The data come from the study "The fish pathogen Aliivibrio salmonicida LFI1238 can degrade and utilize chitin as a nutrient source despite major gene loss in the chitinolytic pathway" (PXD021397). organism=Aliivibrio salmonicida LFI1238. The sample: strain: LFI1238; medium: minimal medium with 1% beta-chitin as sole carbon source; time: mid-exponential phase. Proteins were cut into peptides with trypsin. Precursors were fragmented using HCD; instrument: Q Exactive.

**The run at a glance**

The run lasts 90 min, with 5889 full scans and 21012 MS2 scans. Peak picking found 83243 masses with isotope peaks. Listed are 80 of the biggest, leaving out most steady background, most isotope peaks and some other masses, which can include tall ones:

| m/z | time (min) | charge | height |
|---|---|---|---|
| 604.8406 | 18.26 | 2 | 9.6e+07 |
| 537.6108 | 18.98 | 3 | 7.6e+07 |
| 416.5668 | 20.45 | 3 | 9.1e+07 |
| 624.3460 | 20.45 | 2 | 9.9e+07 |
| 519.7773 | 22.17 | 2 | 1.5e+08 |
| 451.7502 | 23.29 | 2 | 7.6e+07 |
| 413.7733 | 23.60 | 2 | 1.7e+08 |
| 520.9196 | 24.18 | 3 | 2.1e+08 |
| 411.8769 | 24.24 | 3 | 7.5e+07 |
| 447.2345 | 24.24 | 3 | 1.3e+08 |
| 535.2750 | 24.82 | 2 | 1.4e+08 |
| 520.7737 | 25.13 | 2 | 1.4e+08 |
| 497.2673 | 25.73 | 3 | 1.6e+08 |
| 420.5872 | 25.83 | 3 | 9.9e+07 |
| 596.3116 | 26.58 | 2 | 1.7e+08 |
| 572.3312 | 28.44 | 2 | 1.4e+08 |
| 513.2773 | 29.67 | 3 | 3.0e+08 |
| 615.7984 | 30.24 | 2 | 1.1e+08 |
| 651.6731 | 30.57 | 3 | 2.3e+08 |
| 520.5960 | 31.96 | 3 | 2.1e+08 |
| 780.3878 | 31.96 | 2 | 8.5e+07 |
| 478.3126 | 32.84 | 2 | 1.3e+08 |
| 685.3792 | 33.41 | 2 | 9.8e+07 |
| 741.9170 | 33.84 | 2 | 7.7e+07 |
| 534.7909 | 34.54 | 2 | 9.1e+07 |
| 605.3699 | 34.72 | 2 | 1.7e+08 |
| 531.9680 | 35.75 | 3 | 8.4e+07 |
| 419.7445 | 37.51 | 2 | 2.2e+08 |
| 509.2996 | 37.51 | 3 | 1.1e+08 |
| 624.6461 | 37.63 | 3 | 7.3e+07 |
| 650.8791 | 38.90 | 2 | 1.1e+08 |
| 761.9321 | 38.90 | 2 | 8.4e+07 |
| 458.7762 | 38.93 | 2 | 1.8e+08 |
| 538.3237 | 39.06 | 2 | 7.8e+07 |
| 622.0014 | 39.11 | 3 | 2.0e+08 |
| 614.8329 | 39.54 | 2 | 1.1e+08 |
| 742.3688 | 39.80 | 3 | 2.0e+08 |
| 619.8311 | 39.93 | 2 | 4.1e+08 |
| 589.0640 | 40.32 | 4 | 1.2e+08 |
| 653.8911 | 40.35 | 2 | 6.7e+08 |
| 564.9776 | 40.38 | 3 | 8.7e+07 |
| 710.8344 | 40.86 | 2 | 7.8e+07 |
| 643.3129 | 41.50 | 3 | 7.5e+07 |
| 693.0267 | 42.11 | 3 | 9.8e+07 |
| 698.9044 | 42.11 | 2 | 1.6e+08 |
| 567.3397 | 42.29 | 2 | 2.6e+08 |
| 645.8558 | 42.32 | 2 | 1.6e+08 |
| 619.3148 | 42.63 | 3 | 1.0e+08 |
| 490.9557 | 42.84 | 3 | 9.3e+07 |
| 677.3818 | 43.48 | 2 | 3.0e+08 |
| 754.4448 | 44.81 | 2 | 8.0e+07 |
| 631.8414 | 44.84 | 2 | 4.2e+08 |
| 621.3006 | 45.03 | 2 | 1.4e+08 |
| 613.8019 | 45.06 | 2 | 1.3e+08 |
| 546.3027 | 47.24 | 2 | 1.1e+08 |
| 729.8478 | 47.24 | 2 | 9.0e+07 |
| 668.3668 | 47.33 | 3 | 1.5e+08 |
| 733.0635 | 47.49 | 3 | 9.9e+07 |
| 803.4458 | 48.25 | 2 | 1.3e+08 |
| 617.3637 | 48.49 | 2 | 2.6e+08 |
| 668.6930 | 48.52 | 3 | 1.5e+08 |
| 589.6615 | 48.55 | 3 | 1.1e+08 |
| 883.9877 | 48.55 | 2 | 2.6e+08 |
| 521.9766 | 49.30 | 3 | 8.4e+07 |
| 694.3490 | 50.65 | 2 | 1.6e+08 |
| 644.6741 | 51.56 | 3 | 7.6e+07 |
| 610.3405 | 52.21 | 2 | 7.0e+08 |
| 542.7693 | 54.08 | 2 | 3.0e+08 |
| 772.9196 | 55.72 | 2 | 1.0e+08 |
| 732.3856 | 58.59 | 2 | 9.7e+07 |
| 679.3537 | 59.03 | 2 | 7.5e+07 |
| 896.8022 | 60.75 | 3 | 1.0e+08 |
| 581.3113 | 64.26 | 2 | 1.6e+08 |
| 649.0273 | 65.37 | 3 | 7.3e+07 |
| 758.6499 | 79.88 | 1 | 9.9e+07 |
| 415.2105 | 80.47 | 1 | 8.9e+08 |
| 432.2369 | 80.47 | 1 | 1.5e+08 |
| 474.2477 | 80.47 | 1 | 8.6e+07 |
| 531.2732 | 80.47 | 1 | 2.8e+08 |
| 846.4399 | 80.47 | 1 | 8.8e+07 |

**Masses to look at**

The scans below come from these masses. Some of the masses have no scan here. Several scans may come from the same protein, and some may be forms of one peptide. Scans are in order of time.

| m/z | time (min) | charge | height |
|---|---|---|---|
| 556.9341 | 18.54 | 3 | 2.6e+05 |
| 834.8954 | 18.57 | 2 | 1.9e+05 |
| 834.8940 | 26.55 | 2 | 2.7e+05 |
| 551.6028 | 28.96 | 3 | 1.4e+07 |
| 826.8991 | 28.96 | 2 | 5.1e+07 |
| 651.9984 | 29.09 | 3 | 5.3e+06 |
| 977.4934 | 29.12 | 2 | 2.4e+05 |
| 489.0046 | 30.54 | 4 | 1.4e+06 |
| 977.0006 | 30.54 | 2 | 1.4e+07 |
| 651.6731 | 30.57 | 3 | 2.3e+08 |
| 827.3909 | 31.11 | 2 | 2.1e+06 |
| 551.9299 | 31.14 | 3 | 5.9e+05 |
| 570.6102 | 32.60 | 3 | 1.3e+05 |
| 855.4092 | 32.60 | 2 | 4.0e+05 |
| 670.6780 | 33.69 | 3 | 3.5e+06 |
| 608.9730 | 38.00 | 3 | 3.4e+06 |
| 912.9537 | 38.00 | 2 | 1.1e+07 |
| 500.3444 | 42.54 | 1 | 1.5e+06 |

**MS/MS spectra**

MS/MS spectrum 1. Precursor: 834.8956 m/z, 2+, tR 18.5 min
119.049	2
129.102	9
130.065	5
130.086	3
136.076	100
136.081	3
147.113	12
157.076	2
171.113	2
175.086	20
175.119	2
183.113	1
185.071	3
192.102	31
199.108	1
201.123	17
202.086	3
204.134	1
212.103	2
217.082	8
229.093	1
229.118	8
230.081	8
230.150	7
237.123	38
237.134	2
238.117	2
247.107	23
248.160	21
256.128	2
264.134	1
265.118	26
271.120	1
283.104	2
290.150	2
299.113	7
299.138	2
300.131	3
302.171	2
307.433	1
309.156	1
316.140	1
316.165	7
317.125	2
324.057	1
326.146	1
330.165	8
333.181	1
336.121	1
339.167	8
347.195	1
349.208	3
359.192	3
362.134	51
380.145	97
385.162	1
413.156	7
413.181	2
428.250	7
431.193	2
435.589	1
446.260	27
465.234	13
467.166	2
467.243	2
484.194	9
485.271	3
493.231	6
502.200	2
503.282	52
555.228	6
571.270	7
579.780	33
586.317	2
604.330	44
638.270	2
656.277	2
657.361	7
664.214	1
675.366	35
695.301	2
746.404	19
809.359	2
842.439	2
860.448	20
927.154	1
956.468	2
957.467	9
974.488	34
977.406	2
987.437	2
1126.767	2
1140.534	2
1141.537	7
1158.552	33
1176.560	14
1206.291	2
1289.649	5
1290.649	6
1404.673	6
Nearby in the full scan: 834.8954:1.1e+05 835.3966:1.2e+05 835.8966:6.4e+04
Hits: {"YTDLW[Oxidation]NNAATGPTTK": 0.90}
Protein: Exported protein, putative phage protein (VSAL_I1922, B6EGM7)
Labelled peaks: {"147.113": "y1", "248.160": "y2", "349.208": "y3", "446.260": "y4", "503.282": "y5", "604.330": "y6", "675.366": "y7", "746.404": "y8", "860.448": "y9", "974.488": "y10", "1176.560": "y11", "1289.649": "y12", "1404.673": "y13", "265.118": "b2", "380.145": "b3", "493.231": "b4", "695.301": "b5", "129.102": "y1-H2O", "130.086": "y1-NH3", "230.150": "y2-H2O", "428.250": "y4-H2O", "485.271": "y5-H2O", "586.317": "y6-H2O", "657.361": "y7-H2O", "842.439": "y9-H2O", "957.467": "y10-NH3", "1158.552": "y11-H2O", "579.780": "y11-H2O^2", "247.107": "b2-H2O", "362.134": "b3-H2O", "977.406": "b8-NH3", "237.123": "a2", "465.234": "a4", "171.113": "PT-CO internal", "199.108": "PT internal", "201.123": "DL-CO internal", "217.082": "TD internal", "229.093": "NN internal", "229.118": "DL internal", "238.117": "TGP-H2O internal", "256.128": "TGP internal", "300.131": "NNA internal", "316.165": "LW[Oxidation] internal", "317.125": "W[Oxidation]N internal", "330.165": "TDL internal", "431.193": "DLW[Oxidation] internal", "502.200": "W[Oxidation]NNA internal", "136.076": "Y immonium", "1290.649": "y12 isotope"}

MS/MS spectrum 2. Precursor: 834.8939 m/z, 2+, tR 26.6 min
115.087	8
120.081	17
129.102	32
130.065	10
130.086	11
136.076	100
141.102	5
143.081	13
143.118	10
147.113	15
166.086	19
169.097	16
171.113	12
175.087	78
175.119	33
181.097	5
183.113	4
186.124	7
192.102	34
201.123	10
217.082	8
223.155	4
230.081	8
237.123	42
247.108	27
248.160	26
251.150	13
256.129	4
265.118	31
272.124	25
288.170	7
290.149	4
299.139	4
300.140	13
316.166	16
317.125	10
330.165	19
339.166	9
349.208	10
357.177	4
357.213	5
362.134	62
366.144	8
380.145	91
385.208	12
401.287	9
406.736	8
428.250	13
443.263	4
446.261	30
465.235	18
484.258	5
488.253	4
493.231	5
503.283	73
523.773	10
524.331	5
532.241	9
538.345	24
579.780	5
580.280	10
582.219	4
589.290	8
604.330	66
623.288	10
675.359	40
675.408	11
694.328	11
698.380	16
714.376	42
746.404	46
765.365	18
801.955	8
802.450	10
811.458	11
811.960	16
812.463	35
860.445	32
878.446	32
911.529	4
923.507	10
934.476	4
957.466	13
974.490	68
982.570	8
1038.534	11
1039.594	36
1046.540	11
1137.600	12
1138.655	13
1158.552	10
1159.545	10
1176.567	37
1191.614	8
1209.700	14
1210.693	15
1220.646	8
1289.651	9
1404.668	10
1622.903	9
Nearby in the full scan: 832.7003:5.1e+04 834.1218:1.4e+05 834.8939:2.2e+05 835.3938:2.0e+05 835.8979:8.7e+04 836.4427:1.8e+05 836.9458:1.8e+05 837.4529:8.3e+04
The same precursor as scan 1, but 8 min later. The peaks in common include scan 1's y5, y6, y8, y9, y10, y11, y12 and y13.
Hits: {"YTDLW[Oxidation]NNAATGPTTK": 0.90}
Protein: Exported protein, putative phage protein (VSAL_I1922, B6EGM7)
Labelled peaks: {"147.113": "y1", "248.160": "y2", "349.208": "y3", "446.261": "y4", "503.283": "y5", "604.330": "y6", "746.404": "y8", "860.445": "y9", "974.490": "y10", "1176.567": "y11", "1289.651": "y12", "1404.668": "y13", "265.118": "b2", "380.145": "b3", "493.231": "b4", "129.102": "y1-H2O", "130.086": "y1-NH3", "428.250": "y4-H2O", "957.466": "y10-NH3", "1158.552": "y11-H2O", "1159.545": "y11-NH3", "579.780": "y11-H2O^2", "694.328": "y13-NH3^2", "247.108": "b2-H2O", "362.134": "b3-H2O", "237.123": "a2", "465.235": "a4", "115.087": "AA-CO internal", "143.081": "AA internal", "217.082": "TD internal", "256.129": "TGP internal", "288.170": "LW[Oxidation]-CO internal", "316.166": "LW[Oxidation] internal", "317.125": "W[Oxidation]N internal", "330.165": "TDL internal", "357.177": "TGPT internal", "532.241": "TDLW[Oxidation] internal", "136.076": "Y immonium"}

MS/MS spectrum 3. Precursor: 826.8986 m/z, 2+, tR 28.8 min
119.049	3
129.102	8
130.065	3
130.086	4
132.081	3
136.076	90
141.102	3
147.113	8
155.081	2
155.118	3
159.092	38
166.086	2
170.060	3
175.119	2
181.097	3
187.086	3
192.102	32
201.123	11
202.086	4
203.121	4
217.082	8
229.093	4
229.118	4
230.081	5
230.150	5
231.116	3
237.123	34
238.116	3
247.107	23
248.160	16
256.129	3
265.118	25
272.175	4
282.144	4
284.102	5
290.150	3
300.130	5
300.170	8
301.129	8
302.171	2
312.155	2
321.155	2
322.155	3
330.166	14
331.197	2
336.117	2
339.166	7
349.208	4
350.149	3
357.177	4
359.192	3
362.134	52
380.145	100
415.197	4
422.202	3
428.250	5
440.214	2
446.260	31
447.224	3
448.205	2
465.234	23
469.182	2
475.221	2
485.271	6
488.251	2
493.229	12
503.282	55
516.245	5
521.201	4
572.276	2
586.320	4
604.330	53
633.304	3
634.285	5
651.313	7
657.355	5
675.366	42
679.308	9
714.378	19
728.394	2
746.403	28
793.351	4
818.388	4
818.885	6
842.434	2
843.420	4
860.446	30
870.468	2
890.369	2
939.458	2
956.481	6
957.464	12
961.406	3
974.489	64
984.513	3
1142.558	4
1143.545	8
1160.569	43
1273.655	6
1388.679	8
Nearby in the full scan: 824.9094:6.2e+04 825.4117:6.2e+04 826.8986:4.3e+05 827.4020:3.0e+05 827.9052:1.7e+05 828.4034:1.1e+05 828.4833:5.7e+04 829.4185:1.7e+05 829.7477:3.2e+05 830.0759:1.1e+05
Relative to scan 2, the neutral mass is about 15.99 Da lighter. Shared peaks include scan 2's y2, y3, y4, y5, y6, y8, y9 and y10. Moved by the same mass: scan 2's y11 to 1160.569, y12 to 1273.655, y13 to 1388.679.
Hits: {"YTDLWNNAATGPTTK": 0.99}
Protein: Exported protein, putative phage protein (VSAL_I1922, B6EGM7)
Labelled peaks: {"147.113": "y1", "248.160": "y2", "349.208": "y3", "446.260": "y4", "503.282": "y5", "604.330": "y6", "675.366": "y7", "746.403": "y8", "860.446": "y9", "974.489": "y10", "1160.569": "y11", "1273.655": "y12", "1388.679": "y13", "265.118": "b2", "380.145": "b3", "493.229": "b4", "679.308": "b5", "793.351": "b6", "129.102": "y1-H2O", "130.086": "y1-NH3", "230.150": "y2-H2O", "331.197": "y3-H2O", "428.250": "y4-H2O", "485.271": "y5-H2O", "586.320": "y6-H2O", "657.355": "y7-H2O", "728.394": "y8-H2O", "842.434": "y9-H2O", "843.420": "y9-NH3", "956.481": "y10-H2O", "957.464": "y10-NH3", "1142.558": "y11-H2O", "1143.545": "y11-NH3", "572.276": "y11-NH3^2", "247.107": "b2-H2O", "362.134": "b3-H2O", "475.221": "b4-H2O", "890.369": "b7-NH3", "961.406": "b8-NH3", "237.123": "a2", "465.234": "a4", "651.313": "a5", "818.388": "prec-NH3^2", "155.081": "GP internal", "201.123": "DL-CO internal", "217.082": "TD internal", "229.093": "NN internal", "229.118": "DL internal", "238.116": "TGP-H2O internal", "256.129": "TGP internal", "272.175": "LW-CO internal", "300.130": "NNA internal", "300.170": "LW internal", "301.129": "WN internal", "312.155": "TDL-H2O internal", "330.166": "TDL internal", "357.177": "TGPT internal", "415.197": "DLW internal", "516.245": "TDLW internal", "136.076": "Y immonium", "159.092": "W immonium", "818.885": "prec-NH3^2 isotope"}

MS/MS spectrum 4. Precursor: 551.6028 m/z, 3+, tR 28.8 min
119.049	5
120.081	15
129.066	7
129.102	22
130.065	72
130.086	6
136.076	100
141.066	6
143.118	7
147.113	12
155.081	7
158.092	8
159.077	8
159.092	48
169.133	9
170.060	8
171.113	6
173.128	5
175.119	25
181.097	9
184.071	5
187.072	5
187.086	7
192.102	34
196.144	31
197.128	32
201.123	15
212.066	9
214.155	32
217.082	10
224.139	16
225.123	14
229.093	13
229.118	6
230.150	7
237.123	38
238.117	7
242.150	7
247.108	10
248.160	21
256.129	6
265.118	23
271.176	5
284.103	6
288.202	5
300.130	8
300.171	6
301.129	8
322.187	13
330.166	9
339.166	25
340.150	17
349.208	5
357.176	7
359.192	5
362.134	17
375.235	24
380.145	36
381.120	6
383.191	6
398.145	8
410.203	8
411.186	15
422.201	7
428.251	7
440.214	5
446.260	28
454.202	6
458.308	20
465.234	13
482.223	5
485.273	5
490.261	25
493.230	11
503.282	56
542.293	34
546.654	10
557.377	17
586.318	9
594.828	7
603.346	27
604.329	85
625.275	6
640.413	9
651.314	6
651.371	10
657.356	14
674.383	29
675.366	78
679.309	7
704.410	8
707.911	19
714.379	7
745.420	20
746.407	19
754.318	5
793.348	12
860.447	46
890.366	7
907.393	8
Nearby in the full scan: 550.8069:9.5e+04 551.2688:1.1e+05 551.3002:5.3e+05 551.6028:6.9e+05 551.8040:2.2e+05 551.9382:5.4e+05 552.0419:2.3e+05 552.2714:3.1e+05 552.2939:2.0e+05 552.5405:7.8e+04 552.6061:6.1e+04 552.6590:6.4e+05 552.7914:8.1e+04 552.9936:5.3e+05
The same neutral mass as scan 3, at another charge and at about the same time. Recurring here: that scan's y2, y3, y4, y5, y6, y7, y8 and y9.
Hits: {"YTDLWNNAATGPTTK": 0.99}
Protein: Exported protein, putative phage protein (VSAL_I1922, B6EGM7)
Labelled peaks: {"147.113": "y1", "248.160": "y2", "349.208": "y3", "446.260": "y4", "503.282": "y5", "604.329": "y6", "675.366": "y7", "746.407": "y8", "860.447": "y9", "265.118": "b2", "380.145": "b3", "493.230": "b4", "679.309": "b5", "793.348": "b6", "907.393": "b7", "129.102": "y1-H2O", "130.086": "y1-NH3", "230.150": "y2-H2O", "428.251": "y4-H2O", "485.273": "y5-H2O", "586.318": "y6-H2O", "657.356": "y7-H2O", "247.108": "b2-H2O", "362.134": "b3-H2O", "890.366": "b7-NH3", "237.123": "a2", "465.234": "a4", "651.314": "a5", "141.066": "TG-H2O internal", "155.081": "GP internal", "159.077": "TG internal", "201.123": "DL-CO internal", "217.082": "TD internal", "229.093": "NN internal", "229.118": "DL internal", "238.117": "TGP-H2O internal", "256.129": "TGP internal", "300.130": "NNA internal", "300.171": "LW internal", "301.129": "WN internal", "330.166": "TDL internal", "357.176": "TGPT internal", "136.076": "Y immonium", "159.092": "W immonium"}

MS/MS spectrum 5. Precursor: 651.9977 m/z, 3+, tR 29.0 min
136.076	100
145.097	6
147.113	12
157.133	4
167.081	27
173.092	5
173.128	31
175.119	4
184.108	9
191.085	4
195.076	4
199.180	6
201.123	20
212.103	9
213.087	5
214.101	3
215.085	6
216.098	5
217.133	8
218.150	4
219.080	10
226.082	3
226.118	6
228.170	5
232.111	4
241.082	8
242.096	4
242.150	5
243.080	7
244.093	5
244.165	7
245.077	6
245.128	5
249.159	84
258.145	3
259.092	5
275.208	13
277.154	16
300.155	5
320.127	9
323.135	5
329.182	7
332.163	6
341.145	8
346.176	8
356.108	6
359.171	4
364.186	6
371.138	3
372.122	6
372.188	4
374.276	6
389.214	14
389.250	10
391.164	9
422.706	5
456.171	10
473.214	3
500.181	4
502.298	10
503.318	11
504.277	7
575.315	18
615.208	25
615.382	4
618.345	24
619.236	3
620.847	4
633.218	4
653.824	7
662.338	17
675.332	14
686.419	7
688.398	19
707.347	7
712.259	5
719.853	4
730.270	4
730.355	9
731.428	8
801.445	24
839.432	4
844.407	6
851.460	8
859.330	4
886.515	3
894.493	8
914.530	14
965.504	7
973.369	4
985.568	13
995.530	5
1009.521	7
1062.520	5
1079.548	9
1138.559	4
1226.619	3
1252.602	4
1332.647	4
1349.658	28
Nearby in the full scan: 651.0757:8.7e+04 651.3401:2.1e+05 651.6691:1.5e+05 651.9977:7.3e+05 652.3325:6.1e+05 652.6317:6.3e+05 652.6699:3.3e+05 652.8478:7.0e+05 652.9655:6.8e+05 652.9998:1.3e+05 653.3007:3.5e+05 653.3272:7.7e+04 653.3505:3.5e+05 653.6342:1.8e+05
Hits: {"YISLQPNEDYIN[Deamidated]EVKK": 0.99}
Protein: Exported protein, putative phage protein (VSAL_I1922, B6EGM7)
Labelled peaks: {"147.113": "y1", "275.208": "y2", "374.276": "y3", "503.318": "y4", "618.345": "y5", "731.428": "y6", "894.493": "y7", "1009.521": "y8", "1138.559": "y9", "1252.602": "y10", "1349.658": "y11", "675.332": "y11^2", "277.154": "b2", "364.186": "b3", "730.355": "y12-H2O^2", "346.176": "b3-H2O", "249.159": "a2", "323.135": "PNE-H2O internal", "329.182": "SLQ internal", "341.145": "PNE internal", "456.171": "PNED internal", "619.236": "PNEDY internal", "136.076": "Y immonium"}

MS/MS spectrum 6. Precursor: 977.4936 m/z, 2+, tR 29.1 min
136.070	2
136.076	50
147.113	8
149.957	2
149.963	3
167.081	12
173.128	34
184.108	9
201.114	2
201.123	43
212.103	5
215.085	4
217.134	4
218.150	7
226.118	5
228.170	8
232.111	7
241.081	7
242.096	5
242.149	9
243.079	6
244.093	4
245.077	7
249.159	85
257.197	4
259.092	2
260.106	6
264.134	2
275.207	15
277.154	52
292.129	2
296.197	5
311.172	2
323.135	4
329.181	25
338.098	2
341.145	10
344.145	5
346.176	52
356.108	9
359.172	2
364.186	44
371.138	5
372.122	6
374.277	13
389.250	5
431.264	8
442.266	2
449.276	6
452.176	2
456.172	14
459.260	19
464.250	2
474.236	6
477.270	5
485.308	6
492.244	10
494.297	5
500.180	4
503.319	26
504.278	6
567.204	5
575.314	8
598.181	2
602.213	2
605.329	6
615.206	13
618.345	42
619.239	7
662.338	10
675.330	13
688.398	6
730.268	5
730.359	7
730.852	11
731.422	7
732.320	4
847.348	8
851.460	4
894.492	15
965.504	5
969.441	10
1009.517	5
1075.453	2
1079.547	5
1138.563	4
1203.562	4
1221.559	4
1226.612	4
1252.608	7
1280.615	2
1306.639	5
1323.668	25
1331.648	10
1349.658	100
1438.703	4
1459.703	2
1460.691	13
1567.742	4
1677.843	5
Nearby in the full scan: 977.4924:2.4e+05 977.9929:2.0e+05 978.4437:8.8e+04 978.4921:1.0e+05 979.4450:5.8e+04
The same neutral mass as scan 5, in a different charge state and at about the same time. Recurring here: scan 5's y5, y6, y7, y8, y9, y10, y11 and y11^2.
Hits: {"YISLQPNEDYIN[Deamidated]EVKK": 0.99}
Protein: Exported protein, putative phage protein (VSAL_I1922, B6EGM7)
Labelled peaks: {"147.113": "y1", "275.207": "y2", "374.277": "y3", "503.319": "y4", "618.345": "y5", "731.422": "y6", "894.492": "y7", "1009.517": "y8", "1138.563": "y9", "1252.608": "y10", "1349.658": "y11", "675.330": "y11^2", "1677.843": "y14", "277.154": "b2", "364.186": "b3", "477.270": "b4", "605.329": "b5", "257.197": "y2-H2O", "485.308": "y4-H2O", "1331.648": "y11-H2O", "1459.703": "y12-H2O", "1460.691": "y12-NH3", "730.359": "y12-H2O^2", "730.852": "y12-NH3^2", "346.176": "b3-H2O", "459.260": "b4-H2O", "249.159": "a2", "449.276": "a4", "173.128": "IS-CO internal", "184.108": "PN-CO internal", "201.123": "IS internal", "212.103": "PN internal", "226.118": "QP internal", "228.170": "VK internal", "242.149": "LQ internal", "244.093": "NE internal", "245.077": "ED internal", "311.172": "SLQ-H2O internal", "323.135": "PNE-H2O internal", "329.181": "SLQ internal", "341.145": "PNE internal", "344.145": "N[Deamidated]EV internal", "442.266": "ISLQ internal", "456.172": "PNED internal", "619.239": "PNEDY internal", "732.320": "PNEDYI internal", "136.076": "Y immonium"}

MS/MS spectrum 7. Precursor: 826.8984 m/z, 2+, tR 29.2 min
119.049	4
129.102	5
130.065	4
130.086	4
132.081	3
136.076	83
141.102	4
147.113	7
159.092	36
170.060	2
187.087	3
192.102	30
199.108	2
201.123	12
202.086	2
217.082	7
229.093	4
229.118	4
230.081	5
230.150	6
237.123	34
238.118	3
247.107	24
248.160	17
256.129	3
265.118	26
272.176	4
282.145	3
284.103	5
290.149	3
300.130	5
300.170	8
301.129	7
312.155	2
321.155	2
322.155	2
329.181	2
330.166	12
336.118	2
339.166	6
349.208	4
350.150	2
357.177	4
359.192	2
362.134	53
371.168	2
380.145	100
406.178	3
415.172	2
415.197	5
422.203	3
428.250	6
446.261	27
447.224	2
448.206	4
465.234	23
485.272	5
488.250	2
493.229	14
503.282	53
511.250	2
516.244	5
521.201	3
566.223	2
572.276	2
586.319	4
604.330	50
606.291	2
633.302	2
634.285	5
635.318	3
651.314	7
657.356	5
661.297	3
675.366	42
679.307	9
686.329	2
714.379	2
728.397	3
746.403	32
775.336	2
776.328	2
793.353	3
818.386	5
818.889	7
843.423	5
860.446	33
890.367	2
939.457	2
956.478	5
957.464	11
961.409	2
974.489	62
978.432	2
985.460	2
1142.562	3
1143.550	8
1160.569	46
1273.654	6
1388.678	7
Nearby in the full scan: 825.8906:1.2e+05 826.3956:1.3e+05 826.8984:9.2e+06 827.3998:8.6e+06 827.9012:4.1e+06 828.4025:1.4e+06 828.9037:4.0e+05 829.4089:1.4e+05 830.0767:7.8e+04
The same precursor as scan 3 and at about the same time. Shared peaks include scan 3's y6, y7, y8, y9, y10, y11, y12 and y13.
Hits: {"YTDLWNNAATGPTTK": 0.99}
Protein: Exported protein, putative phage protein (VSAL_I1922, B6EGM7)
Labelled peaks: {"147.113": "y1", "248.160": "y2", "349.208": "y3", "446.261": "y4", "503.282": "y5", "604.330": "y6", "675.366": "y7", "746.403": "y8", "860.446": "y9", "974.489": "y10", "1160.569": "y11", "1273.654": "y12", "1388.678": "y13", "265.118": "b2", "380.145": "b3", "493.229": "b4", "679.307": "b5", "793.353": "b6", "978.432": "b8", "129.102": "y1-H2O", "130.086": "y1-NH3", "230.150": "y2-H2O", "428.250": "y4-H2O", "485.272": "y5-H2O", "586.319": "y6-H2O", "657.356": "y7-H2O", "329.181": "y7-H2O^2", "728.397": "y8-H2O", "843.423": "y9-NH3", "956.478": "y10-H2O", "957.464": "y10-NH3", "1142.562": "y11-H2O", "1143.550": "y11-NH3", "572.276": "y11-NH3^2", "686.329": "y13-NH3^2", "247.107": "b2-H2O", "362.134": "b3-H2O", "661.297": "b5-H2O", "775.336": "b6-H2O", "776.328": "b6-NH3", "890.367": "b7-NH3", "961.409": "b8-NH3", "237.123": "a2", "465.234": "a4", "651.314": "a5", "818.386": "prec-NH3^2", "199.108": "PT internal", "201.123": "DL-CO internal", "217.082": "TD internal", "229.093": "NN internal", "229.118": "DL internal", "238.118": "TGP-H2O internal", "256.129": "TGP internal", "272.176": "LW-CO internal", "300.130": "NNA internal", "300.170": "LW internal", "301.129": "WN internal", "312.155": "TDL-H2O internal", "330.166": "TDL internal", "357.177": "TGPT internal", "371.168": "NNAA internal", "415.172": "WNN internal", "415.197": "DLW internal", "516.244": "TDLW internal", "136.076": "Y immonium", "159.092": "W immonium", "818.889": "prec-NH3^2 isotope"}

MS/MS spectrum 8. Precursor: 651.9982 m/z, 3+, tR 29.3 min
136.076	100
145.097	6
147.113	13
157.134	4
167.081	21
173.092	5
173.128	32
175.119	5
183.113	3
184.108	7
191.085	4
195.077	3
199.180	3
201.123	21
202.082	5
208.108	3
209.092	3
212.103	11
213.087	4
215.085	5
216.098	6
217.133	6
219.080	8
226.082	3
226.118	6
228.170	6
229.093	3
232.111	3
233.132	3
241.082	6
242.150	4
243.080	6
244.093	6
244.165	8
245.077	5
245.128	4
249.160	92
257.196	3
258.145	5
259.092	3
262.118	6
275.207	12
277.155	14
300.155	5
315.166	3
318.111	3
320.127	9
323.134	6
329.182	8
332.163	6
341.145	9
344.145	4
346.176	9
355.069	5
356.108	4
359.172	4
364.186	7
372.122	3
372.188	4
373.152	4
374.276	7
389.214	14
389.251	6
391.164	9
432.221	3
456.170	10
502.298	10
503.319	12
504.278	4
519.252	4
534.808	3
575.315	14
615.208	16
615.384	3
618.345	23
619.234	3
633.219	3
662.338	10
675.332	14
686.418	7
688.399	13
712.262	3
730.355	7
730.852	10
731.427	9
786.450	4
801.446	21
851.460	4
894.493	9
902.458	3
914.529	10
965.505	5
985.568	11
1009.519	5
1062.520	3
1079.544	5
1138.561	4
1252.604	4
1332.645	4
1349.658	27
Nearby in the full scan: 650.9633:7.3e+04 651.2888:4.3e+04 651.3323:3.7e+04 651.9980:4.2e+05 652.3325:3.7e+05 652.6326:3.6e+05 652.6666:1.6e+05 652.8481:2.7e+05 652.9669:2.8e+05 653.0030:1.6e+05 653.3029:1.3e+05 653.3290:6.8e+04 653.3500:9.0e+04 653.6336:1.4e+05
Same neutral mass as scan 6, at another charge and at about the same time. Shared peaks include scan 6's y5, y6, y7, y8, y9, y10, y11 and y11^2.
Hits: {"YISLQPNEDYIN[Deamidated]EVKK": 0.99}
Protein: Exported protein, putative phage protein (VSAL_I1922, B6EGM7)
Labelled peaks: {"147.113": "y1", "275.207": "y2", "374.276": "y3", "503.319": "y4", "618.345": "y5", "731.427": "y6", "894.493": "y7", "1009.519": "y8", "1138.561": "y9", "1252.604": "y10", "1349.658": "y11", "675.332": "y11^2", "277.155": "b2", "364.186": "b3", "257.196": "y2-H2O", "730.355": "y12-H2O^2", "730.852": "y12-NH3^2", "346.176": "b3-H2O", "249.160": "a2", "173.128": "IS-CO internal", "183.113": "IS-H2O internal", "184.108": "PN-CO internal", "201.123": "IS internal", "212.103": "PN internal", "216.098": "NE-CO internal", "226.082": "NE-H2O internal", "226.118": "QP internal", "228.170": "VK internal", "242.150": "LQ internal", "244.093": "NE internal", "245.077": "ED internal", "323.134": "PNE-H2O internal", "329.182": "SLQ internal", "341.145": "PNE internal", "344.145": "N[Deamidated]EV internal", "456.170": "PNED internal", "619.234": "PNEDY internal", "136.076": "Y immonium"}

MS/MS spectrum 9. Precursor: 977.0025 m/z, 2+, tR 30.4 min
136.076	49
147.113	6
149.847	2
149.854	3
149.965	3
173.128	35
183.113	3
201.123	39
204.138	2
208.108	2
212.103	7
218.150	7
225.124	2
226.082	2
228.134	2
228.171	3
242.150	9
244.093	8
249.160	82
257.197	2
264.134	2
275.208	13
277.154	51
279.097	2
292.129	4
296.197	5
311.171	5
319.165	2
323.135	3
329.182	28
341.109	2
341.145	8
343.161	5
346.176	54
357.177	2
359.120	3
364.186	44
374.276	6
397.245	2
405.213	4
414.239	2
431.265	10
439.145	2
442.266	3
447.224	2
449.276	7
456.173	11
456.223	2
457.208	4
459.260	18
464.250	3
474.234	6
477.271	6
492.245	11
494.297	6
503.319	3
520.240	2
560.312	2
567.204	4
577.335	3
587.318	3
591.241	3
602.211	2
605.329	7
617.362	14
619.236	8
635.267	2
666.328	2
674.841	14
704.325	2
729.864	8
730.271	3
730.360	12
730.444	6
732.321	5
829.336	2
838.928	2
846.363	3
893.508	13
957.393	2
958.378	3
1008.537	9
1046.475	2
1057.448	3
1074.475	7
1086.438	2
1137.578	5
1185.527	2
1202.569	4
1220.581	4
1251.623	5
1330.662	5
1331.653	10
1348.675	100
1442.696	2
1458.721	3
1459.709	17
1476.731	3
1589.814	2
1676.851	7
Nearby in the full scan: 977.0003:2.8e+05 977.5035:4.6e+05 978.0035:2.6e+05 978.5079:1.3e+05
Compared with scan 5, this peptide measures about 0.98 Da lighter. The peaks in common include that scan's b2, b3, y1, y2, y3 and y4. Moved by the same mass: scan 5's y5 to 617.362, y6 to 730.444, y7 to 893.508, y8 to 1008.537, y9 to 1137.578.
Hits: {"YISLQPNEDYINEVKK": 0.99}
Protein: Exported protein, putative phage protein (VSAL_I1922, B6EGM7)
Labelled peaks: {"147.113": "y1", "275.208": "y2", "374.276": "y3", "503.319": "y4", "617.362": "y5", "730.444": "y6", "893.508": "y7", "1008.537": "y8", "1137.578": "y9", "1251.623": "y10", "1348.675": "y11", "674.841": "y11^2", "1476.731": "y12", "1589.814": "y13", "1676.851": "y14", "838.928": "y14^2", "277.154": "b2", "364.186": "b3", "477.271": "b4", "605.329": "b5", "257.197": "y2-H2O", "1330.662": "y11-H2O", "1331.653": "y11-NH3", "666.328": "y11-NH3^2", "1458.721": "y12-H2O", "1459.709": "y12-NH3", "729.864": "y12-H2O^2", "730.360": "y12-NH3^2", "346.176": "b3-H2O", "459.260": "b4-H2O", "587.318": "b5-H2O", "249.160": "a2", "449.276": "a4", "577.335": "a5", "173.128": "IS-CO internal", "183.113": "IS-H2O internal", "201.123": "IS internal", "212.103": "PN internal", "226.082": "NE-H2O internal", "228.134": "IN internal", "228.171": "VK internal", "242.150": "LQ internal", "244.093": "NE internal", "279.097": "DY internal", "311.171": "SLQ-H2O internal", "323.135": "PNE-H2O internal", "329.182": "SLQ internal", "341.109": "NED-H2O internal", "341.145": "PNE internal", "343.161": "NEV internal", "357.177": "INE internal", "359.120": "NED internal", "442.266": "ISLQ internal", "456.173": "PNED internal", "520.240": "YINE internal", "619.236": "PNEDY internal", "732.321": "PNEDYI internal", "136.076": "Y immonium"}

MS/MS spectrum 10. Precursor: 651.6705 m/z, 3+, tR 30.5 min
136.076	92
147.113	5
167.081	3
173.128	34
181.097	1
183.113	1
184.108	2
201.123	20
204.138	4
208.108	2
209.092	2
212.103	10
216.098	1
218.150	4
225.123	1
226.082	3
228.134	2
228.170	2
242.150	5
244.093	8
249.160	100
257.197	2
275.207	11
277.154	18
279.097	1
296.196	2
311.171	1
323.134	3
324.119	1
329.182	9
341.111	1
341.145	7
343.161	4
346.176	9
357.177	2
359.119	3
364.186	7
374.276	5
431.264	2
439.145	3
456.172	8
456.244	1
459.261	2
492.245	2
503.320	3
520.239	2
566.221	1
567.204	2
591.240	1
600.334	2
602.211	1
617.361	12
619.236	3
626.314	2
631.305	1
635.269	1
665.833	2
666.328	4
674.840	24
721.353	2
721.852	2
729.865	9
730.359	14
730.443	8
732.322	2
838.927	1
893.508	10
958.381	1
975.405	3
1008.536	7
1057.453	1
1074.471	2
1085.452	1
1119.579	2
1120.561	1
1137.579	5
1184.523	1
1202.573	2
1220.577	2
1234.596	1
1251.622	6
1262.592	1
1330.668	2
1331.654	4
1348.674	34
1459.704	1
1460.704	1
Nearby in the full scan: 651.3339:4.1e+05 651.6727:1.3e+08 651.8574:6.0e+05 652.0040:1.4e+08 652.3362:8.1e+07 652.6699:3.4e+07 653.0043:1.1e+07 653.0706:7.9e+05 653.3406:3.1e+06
Same neutral mass as scan 9, at another charge and at about the same time. Recurring here: scan 9's y6, y7, y8, y9, y10, y11, y11^2 and y14^2.
Hits: {"YISLQPNEDYINEVKK": 0.99}
Protein: Exported protein, putative phage protein (VSAL_I1922, B6EGM7)
Labelled peaks: {"147.113": "y1", "275.207": "y2", "374.276": "y3", "503.320": "y4", "617.361": "y5", "730.443": "y6", "893.508": "y7", "1008.536": "y8", "1137.579": "y9", "1251.622": "y10", "626.314": "y10^2", "1348.674": "y11", "674.840": "y11^2", "838.927": "y14^2", "277.154": "b2", "364.186": "b3", "257.197": "y2-H2O", "600.334": "y5-NH3", "1120.561": "y9-NH3", "1234.596": "y10-NH3", "1330.668": "y11-H2O", "1331.654": "y11-NH3", "665.833": "y11-H2O^2", "666.328": "y11-NH3^2", "1459.704": "y12-NH3", "729.865": "y12-H2O^2", "730.359": "y12-NH3^2", "346.176": "b3-H2O", "459.261": "b4-H2O", "249.160": "a2", "173.128": "IS-CO internal", "183.113": "IS-H2O internal", "184.108": "PN-CO internal", "201.123": "IS internal", "212.103": "PN internal", "216.098": "NE-CO internal", "226.082": "NE-H2O internal", "228.134": "IN internal", "228.170": "VK internal", "242.150": "LQ internal", "244.093": "NE internal", "279.097": "DY internal", "311.171": "SLQ-H2O internal", "323.134": "PNE-H2O internal", "329.182": "SLQ internal", "341.111": "NED-H2O internal", "341.145": "PNE internal", "343.161": "NEV internal", "357.177": "INE internal", "359.119": "NED internal", "456.172": "PNED internal", "456.244": "INEV internal", "520.239": "YINE internal", "619.236": "PNEDY internal", "732.322": "PNEDYI internal", "136.076": "Y immonium", "1460.704": "y12-NH3 isotope"}

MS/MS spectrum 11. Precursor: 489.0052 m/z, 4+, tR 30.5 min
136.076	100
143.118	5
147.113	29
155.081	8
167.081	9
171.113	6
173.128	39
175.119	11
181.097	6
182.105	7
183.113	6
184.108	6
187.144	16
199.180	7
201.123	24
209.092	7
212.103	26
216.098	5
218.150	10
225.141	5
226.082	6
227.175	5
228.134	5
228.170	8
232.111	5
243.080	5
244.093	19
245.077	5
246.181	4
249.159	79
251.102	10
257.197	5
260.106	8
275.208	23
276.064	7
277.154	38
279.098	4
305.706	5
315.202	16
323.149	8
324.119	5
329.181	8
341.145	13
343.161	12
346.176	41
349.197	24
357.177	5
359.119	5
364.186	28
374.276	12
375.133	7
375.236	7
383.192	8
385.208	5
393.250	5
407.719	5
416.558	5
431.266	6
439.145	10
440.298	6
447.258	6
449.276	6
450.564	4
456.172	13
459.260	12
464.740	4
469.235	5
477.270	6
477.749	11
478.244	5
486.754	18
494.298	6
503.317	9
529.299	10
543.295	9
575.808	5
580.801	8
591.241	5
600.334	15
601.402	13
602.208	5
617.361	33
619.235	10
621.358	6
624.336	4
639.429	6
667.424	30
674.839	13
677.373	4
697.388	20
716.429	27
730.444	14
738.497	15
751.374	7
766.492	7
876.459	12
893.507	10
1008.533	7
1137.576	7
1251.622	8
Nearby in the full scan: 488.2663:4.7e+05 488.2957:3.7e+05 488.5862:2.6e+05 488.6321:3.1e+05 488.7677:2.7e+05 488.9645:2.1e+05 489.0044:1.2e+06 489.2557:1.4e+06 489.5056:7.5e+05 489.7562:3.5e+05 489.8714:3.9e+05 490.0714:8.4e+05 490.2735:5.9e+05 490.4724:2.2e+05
The same neutral mass as scan 9, in a different charge state and at about the same time. Shared peaks include scan 9's y4, y5, y6, y7, y8, y9, y10 and y11^2.
Hits: {"YISLQPNEDYINEVKK": 0.99}
Protein: Exported protein, putative phage protein (VSAL_I1922, B6EGM7)
Labelled peaks: {"147.113": "y1", "275.208": "y2", "374.276": "y3", "503.317": "y4", "617.361": "y5", "730.444": "y6", "893.507": "y7", "447.258": "y7^2", "1008.533": "y8", "1137.576": "y9", "1251.622": "y10", "674.839": "y11^2", "277.154": "b2", "364.186": "b3", "477.270": "b4", "257.197": "y2-H2O", "600.334": "y5-NH3", "346.176": "b3-H2O", "459.260": "b4-H2O", "249.159": "a2", "449.276": "a4", "329.181": "SLQ internal", "341.145": "PNE internal", "343.161": "NEV internal", "357.177": "INE internal", "359.119": "NED internal", "456.172": "PNED internal", "619.235": "PNEDY internal", "136.076": "Y immonium"}

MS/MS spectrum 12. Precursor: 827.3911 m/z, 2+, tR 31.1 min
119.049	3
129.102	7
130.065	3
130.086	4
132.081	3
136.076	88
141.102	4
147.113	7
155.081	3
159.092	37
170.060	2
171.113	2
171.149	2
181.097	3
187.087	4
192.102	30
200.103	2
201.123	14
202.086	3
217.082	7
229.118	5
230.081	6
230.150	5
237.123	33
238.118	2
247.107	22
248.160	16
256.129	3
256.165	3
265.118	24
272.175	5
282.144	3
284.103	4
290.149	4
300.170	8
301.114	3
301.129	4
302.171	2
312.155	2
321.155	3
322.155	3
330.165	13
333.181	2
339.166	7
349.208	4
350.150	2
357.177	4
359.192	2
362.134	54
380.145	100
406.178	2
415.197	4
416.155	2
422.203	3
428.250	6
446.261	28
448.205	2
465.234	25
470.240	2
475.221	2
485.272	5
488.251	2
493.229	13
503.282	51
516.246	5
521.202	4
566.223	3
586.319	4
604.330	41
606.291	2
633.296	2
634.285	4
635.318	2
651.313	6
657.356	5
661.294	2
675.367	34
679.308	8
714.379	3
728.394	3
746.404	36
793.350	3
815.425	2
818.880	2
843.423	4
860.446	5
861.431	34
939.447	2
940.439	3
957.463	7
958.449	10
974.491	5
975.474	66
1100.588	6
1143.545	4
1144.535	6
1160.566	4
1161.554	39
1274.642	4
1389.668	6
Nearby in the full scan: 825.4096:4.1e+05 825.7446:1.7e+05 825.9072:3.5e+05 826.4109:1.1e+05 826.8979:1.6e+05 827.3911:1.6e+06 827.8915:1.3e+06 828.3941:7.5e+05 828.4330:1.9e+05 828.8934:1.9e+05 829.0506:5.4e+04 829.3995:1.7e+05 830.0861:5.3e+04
Relative to scan 4, the neutral mass is about 0.98 Da heavier. The peaks in common include scan 4's y1, y2, y3, y4, y5, y6, y7 and y8. Shifted by that mass: scan 4's y9 to 861.431.
Hits: {"YTDLWNN[Deamidated]AATGPTTK": 0.98}
Protein: Exported protein, putative phage protein (VSAL_I1922, B6EGM7)
Labelled peaks: {"147.113": "y1", "248.160": "y2", "349.208": "y3", "446.261": "y4", "503.282": "y5", "604.330": "y6", "675.367": "y7", "746.404": "y8", "861.431": "y9", "975.474": "y10", "1161.554": "y11", "1274.642": "y12", "1389.668": "y13", "265.118": "b2", "380.145": "b3", "493.229": "b4", "679.308": "b5", "793.350": "b6", "129.102": "y1-H2O", "130.086": "y1-NH3", "230.150": "y2-H2O", "428.250": "y4-H2O", "485.272": "y5-H2O", "586.319": "y6-H2O", "657.356": "y7-H2O", "728.394": "y8-H2O", "843.423": "y9-H2O", "957.463": "y10-H2O", "958.449": "y10-NH3", "1143.545": "y11-H2O", "1144.535": "y11-NH3", "247.107": "b2-H2O", "362.134": "b3-H2O", "475.221": "b4-H2O", "661.294": "b5-H2O", "237.123": "a2", "465.234": "a4", "651.313": "a5", "818.880": "prec-NH3^2", "155.081": "GP internal", "201.123": "DL-CO internal", "217.082": "TD internal", "229.118": "DL internal", "238.118": "TGP-H2O internal", "256.129": "TGP internal", "272.175": "LW-CO internal", "300.170": "LW internal", "301.114": "NN[Deamidated]A internal", "301.129": "WN internal", "312.155": "TDL-H2O internal", "330.165": "TDL internal", "357.177": "TGPT internal", "415.197": "DLW internal", "416.155": "WNN[Deamidated] internal", "516.246": "TDLW internal", "136.076": "Y immonium", "159.092": "W immonium"}

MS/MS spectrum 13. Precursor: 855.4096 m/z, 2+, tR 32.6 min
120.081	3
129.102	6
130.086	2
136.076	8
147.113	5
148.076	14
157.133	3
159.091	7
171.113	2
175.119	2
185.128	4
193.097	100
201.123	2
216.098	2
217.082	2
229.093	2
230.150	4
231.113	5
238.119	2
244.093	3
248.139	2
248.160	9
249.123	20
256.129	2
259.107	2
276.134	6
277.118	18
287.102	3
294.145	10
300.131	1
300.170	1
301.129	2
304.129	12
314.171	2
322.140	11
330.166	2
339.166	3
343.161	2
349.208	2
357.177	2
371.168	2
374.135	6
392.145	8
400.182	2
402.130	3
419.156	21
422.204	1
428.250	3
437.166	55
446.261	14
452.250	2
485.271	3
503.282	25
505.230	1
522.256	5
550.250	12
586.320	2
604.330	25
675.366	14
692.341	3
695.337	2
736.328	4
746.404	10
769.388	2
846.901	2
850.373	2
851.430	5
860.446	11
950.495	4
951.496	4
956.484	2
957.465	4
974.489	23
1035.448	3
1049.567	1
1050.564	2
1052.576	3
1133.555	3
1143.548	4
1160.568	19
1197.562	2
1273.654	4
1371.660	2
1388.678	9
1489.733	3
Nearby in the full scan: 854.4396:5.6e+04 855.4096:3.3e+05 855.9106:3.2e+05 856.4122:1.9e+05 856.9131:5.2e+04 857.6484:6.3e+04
Against scan 4, the neutral mass is about 57.02 Da heavier. Shared peaks include that scan's y2, y3, y4, y5, y6, y7, y8 and y9. Shifted by that mass: scan 4's b2 to 322.140, b3 to 437.166, b4 to 550.250, b5 to 736.328, b6 to 850.373.
Hits: {"[Carbamidomethyl]-YTDLWNNAATGPTTK": 0.85}
Protein: Exported protein, putative phage protein (VSAL_I1922, B6EGM7)
Labelled peaks: {"147.113": "y1", "248.160": "y2", "349.208": "y3", "446.261": "y4", "503.282": "y5", "604.330": "y6", "675.366": "y7", "746.404": "y8", "860.446": "y9", "974.489": "y10", "1160.568": "y11", "1273.654": "y12", "1388.678": "y13", "1489.733": "y14", "322.140": "b2", "437.166": "b3", "550.250": "b4", "736.328": "b5", "850.373": "b6", "1035.448": "b8", "129.102": "y1-H2O", "130.086": "y1-NH3", "230.150": "y2-H2O", "428.250": "y4-H2O", "485.271": "y5-H2O", "586.320": "y6-H2O", "956.484": "y10-H2O", "957.465": "y10-NH3", "1143.548": "y11-NH3", "1371.660": "y13-NH3", "304.129": "b2-H2O", "419.156": "b3-H2O", "193.097": "a1", "294.145": "a2", "522.256": "a4", "846.901": "prec-NH3^2", "217.082": "TD internal", "229.093": "NN internal", "238.119": "TGP-H2O internal", "256.129": "TGP internal", "300.131": "NNA internal", "300.170": "LW internal", "301.129": "WN internal", "330.166": "TDL internal", "357.177": "TGPT internal", "371.168": "NNAA internal", "136.076": "Y immonium", "159.091": "W immonium"}

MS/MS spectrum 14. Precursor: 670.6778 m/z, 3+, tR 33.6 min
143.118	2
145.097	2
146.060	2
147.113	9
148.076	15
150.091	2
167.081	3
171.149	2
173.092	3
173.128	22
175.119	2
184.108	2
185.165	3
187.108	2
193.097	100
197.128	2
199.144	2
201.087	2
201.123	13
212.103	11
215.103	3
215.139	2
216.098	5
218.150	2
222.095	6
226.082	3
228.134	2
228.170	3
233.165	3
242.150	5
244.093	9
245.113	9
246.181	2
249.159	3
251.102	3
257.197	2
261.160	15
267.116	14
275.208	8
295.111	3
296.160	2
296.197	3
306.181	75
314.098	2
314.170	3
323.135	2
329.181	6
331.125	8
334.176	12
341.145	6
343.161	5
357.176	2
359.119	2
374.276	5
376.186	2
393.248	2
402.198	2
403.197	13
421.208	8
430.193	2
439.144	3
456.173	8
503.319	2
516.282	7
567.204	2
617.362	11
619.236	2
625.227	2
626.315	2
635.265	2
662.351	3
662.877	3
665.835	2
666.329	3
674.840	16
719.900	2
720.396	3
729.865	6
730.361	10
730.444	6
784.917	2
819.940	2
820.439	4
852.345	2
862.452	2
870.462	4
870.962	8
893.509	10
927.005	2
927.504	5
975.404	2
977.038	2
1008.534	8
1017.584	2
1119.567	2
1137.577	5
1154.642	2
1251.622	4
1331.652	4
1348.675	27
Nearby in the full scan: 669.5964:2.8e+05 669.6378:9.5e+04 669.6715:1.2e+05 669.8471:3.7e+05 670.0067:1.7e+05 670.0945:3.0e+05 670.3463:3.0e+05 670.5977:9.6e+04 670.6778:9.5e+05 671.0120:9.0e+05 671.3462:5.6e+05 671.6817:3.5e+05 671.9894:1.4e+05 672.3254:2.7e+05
Relative to scan 11, the neutral mass is about 57.02 Da heavier. Recurring here: that scan's y4, y5, y6, y7, y8, y9, y10 and y11^2. Moved by the same mass: that scan's b2 to 334.176, b3 to 421.208.
Hits: {"[Carbamidomethyl]-YISLQPNEDYINEVKK": 0.75}
Protein: Exported protein, putative phage protein (VSAL_I1922, B6EGM7), if the peptide is right
Labelled peaks: {"147.113": "y1", "275.208": "y2", "374.276": "y3", "503.319": "y4", "617.362": "y5", "730.444": "y6", "893.509": "y7", "1008.534": "y8", "1137.577": "y9", "1251.622": "y10", "626.315": "y10^2", "1348.675": "y11", "674.840": "y11^2", "334.176": "b2", "421.208": "b3", "662.351": "b5", "257.197": "y2-H2O", "1119.567": "y9-H2O", "1331.652": "y11-NH3", "665.835": "y11-H2O^2", "666.329": "y11-NH3^2", "729.865": "y12-H2O^2", "730.361": "y12-NH3^2", "403.197": "b3-H2O", "516.282": "b4-H2O", "193.097": "a1", "306.181": "a2", "173.128": "IS-CO internal", "184.108": "PN-CO internal", "201.123": "IS internal", "212.103": "PN internal", "216.098": "NE-CO internal", "226.082": "NE-H2O internal", "228.134": "IN internal", "228.170": "VK internal", "242.150": "LQ internal", "244.093": "NE internal", "323.135": "PNE-H2O internal", "329.181": "SLQ internal", "341.145": "PNE internal", "343.161": "NEV internal", "357.176": "INE internal", "359.119": "NED internal", "456.173": "PNED internal", "619.236": "PNEDY internal"}

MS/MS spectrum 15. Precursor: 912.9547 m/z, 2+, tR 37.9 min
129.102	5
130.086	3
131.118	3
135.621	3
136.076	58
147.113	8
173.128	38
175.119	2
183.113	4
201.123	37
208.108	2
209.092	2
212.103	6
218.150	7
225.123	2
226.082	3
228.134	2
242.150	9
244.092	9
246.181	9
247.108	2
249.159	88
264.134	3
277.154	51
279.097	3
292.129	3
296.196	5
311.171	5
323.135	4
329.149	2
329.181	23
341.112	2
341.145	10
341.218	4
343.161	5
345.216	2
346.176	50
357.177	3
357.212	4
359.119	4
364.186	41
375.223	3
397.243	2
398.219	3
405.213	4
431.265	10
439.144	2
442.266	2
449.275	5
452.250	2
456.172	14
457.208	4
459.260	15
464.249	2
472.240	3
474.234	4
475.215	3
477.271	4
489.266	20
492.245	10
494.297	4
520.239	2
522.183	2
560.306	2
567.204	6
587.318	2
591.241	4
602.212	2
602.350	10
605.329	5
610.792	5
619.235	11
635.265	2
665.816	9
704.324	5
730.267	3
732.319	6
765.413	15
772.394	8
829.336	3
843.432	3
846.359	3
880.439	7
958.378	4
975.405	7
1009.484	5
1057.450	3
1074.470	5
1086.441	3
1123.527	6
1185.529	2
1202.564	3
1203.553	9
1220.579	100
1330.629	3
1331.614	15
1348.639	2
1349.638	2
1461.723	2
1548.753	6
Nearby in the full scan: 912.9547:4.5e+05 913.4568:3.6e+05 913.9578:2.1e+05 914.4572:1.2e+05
Relative to scan 10, the neutral mass is about 128.09 Da lighter. Shared peaks include scan 10's b2, b3 and y1. Moved by the same mass: scan 10's y3 to 246.181 (y2 here), y4 to 375.223 (y3 here), y5 to 489.266 (y4 here), y6 to 602.350 (y5 here), y7 to 765.413 (y6 here).
Hits: {"YISLQPNEDYINEVK": 0.99}
Protein: Exported protein, putative phage protein (VSAL_I1922, B6EGM7)
Labelled peaks: {"147.113": "y1", "246.181": "y2", "375.223": "y3", "489.266": "y4", "602.350": "y5", "765.413": "y6", "880.439": "y7", "1009.484": "y8", "1123.527": "y9", "1220.579": "y10", "610.792": "y10^2", "1348.639": "y11", "1461.723": "y12", "1548.753": "y13", "277.154": "b2", "364.186": "b3", "477.271": "b4", "605.329": "b5", "129.102": "y1-H2O", "130.086": "y1-NH3", "357.212": "y3-H2O", "472.240": "y4-NH3", "1202.564": "y10-H2O", "1203.553": "y10-NH3", "1330.629": "y11-H2O", "1331.614": "y11-NH3", "665.816": "y11-H2O^2", "346.176": "b3-H2O", "459.260": "b4-H2O", "587.318": "b5-H2O", "249.159": "a2", "449.275": "a4", "173.128": "IS-CO internal", "183.113": "IS-H2O internal", "201.123": "IS internal", "212.103": "PN internal", "226.082": "NE-H2O internal", "228.134": "IN internal", "242.150": "LQ internal", "244.092": "NE internal", "279.097": "DY internal", "311.171": "SLQ-H2O internal", "323.135": "PNE-H2O internal", "329.181": "SLQ internal", "341.112": "NED-H2O internal", "341.145": "PNE internal", "343.161": "NEV internal", "357.177": "INE internal", "359.119": "NED internal", "442.266": "ISLQ internal", "456.172": "PNED internal", "520.239": "YINE internal", "522.183": "NEDY internal", "619.235": "PNEDY internal", "732.319": "PNEDYI internal", "136.076": "Y immonium", "1349.638": "y11 isotope"}

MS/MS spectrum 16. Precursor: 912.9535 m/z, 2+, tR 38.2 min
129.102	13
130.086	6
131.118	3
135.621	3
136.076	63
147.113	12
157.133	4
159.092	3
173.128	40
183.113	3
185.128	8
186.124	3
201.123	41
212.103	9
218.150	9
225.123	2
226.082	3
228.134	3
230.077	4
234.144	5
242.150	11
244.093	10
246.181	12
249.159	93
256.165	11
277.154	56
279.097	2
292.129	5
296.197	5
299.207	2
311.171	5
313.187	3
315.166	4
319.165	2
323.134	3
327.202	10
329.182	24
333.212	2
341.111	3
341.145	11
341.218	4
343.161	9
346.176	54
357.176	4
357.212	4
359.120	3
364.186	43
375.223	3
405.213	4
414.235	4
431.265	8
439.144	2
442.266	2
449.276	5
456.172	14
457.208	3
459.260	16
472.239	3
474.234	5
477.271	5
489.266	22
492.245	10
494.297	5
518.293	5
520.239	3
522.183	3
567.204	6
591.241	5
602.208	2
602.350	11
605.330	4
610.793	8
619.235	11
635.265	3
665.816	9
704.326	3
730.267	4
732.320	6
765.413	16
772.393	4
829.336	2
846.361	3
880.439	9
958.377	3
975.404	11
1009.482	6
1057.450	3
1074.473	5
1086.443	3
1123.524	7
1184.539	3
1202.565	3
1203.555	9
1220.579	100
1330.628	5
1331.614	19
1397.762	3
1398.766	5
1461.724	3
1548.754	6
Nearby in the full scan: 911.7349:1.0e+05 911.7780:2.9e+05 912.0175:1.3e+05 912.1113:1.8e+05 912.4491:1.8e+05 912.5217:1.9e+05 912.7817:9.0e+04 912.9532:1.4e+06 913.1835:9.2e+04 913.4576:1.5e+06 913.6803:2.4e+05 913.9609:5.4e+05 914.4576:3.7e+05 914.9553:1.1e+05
Same precursor as scan 15 and at about the same time. The peaks in common include scan 15's y6, y7, y8, y9, y10, y10^2, y12 and y13.
Hits: {"YISLQPNEDYINEVK": 0.99}
Protein: Exported protein, putative phage protein (VSAL_I1922, B6EGM7)
Labelled peaks: {"147.113": "y1", "246.181": "y2", "375.223": "y3", "489.266": "y4", "602.350": "y5", "765.413": "y6", "880.439": "y7", "1009.482": "y8", "1123.524": "y9", "1220.579": "y10", "610.793": "y10^2", "1461.724": "y12", "1548.754": "y13", "277.154": "b2", "364.186": "b3", "477.271": "b4", "605.330": "b5", "129.102": "y1-H2O", "130.086": "y1-NH3", "357.212": "y3-H2O", "472.239": "y4-NH3", "1202.565": "y10-H2O", "1203.555": "y10-NH3", "1330.628": "y11-H2O", "1331.614": "y11-NH3", "665.816": "y11-H2O^2", "346.176": "b3-H2O", "459.260": "b4-H2O", "249.159": "a2", "449.276": "a4", "173.128": "IS-CO internal", "183.113": "IS-H2O internal", "201.123": "IS internal", "212.103": "PN internal", "226.082": "NE-H2O internal", "228.134": "IN internal", "242.150": "LQ internal", "244.093": "NE internal", "279.097": "DY internal", "311.171": "SLQ-H2O internal", "323.134": "PNE-H2O internal", "329.182": "SLQ internal", "341.111": "NED-H2O internal", "341.145": "PNE internal", "343.161": "NEV internal", "357.176": "INE internal", "359.120": "NED internal", "442.266": "ISLQ internal", "456.172": "PNED internal", "520.239": "YINE internal", "522.183": "NEDY internal", "619.235": "PNEDY internal", "732.320": "PNEDYI internal", "136.076": "Y immonium"}

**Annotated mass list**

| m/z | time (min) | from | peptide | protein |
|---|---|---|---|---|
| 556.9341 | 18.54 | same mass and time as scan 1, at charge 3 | YTDLW[Oxidation]NNAATGPTTK | Exported protein, putative phage protein (B6EGM7) |
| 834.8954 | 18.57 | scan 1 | YTDLW[Oxidation]NNAATGPTTK | Exported protein, putative phage protein (B6EGM7) |
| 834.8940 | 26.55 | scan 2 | YTDLW[Oxidation]NNAATGPTTK | Exported protein, putative phage protein (B6EGM7) |
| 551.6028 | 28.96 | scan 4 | YTDLWNNAATGPTTK | Exported protein, putative phage protein (B6EGM7) |
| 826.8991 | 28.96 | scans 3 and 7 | YTDLWNNAATGPTTK | Exported protein, putative phage protein (B6EGM7) |
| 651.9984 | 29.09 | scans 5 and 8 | YISLQPNEDYIN[Deamidated]EVKK | Exported protein, putative phage protein (B6EGM7) |
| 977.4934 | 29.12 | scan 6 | YISLQPNEDYIN[Deamidated]EVKK | Exported protein, putative phage protein (B6EGM7) |
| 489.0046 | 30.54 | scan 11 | YISLQPNEDYINEVKK | Exported protein, putative phage protein (B6EGM7) |
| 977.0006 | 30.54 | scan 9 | YISLQPNEDYINEVKK | Exported protein, putative phage protein (B6EGM7) |
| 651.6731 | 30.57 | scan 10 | YISLQPNEDYINEVKK | Exported protein, putative phage protein (B6EGM7) |
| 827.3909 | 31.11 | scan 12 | YTDLWNN[Deamidated]AATGPTTK | Exported protein, putative phage protein (B6EGM7) |
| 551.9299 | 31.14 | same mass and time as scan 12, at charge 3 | YTDLWNN[Deamidated]AATGPTTK | Exported protein, putative phage protein (B6EGM7) |
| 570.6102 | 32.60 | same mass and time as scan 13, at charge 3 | [Carbamidomethyl]-YTDLWNNAATGPTTK | Exported protein, putative phage protein (B6EGM7) |
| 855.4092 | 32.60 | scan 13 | [Carbamidomethyl]-YTDLWNNAATGPTTK | Exported protein, putative phage protein (B6EGM7) |
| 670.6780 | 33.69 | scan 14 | [Carbamidomethyl]-YISLQPNEDYINEVKK (uncertain) | Exported protein, putative phage protein (B6EGM7), if the peptide is right |
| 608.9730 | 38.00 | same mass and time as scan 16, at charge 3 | YISLQPNEDYINEVK | Exported protein, putative phage protein (B6EGM7) |
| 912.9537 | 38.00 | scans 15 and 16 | YISLQPNEDYINEVK | Exported protein, putative phage protein (B6EGM7) |
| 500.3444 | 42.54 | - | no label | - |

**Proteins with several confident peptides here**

- Scans 1, 2, 3, 4, 5, 6, 7, 8, 9, 10, 11, 12, 13, 15 and 16: 3 peptides of Exported protein, putative phage protein (VSAL_I1922, B6EGM7). These scans cover residues 219-233 and 238-253 of its 741 residues. Scan 14 may belong here too.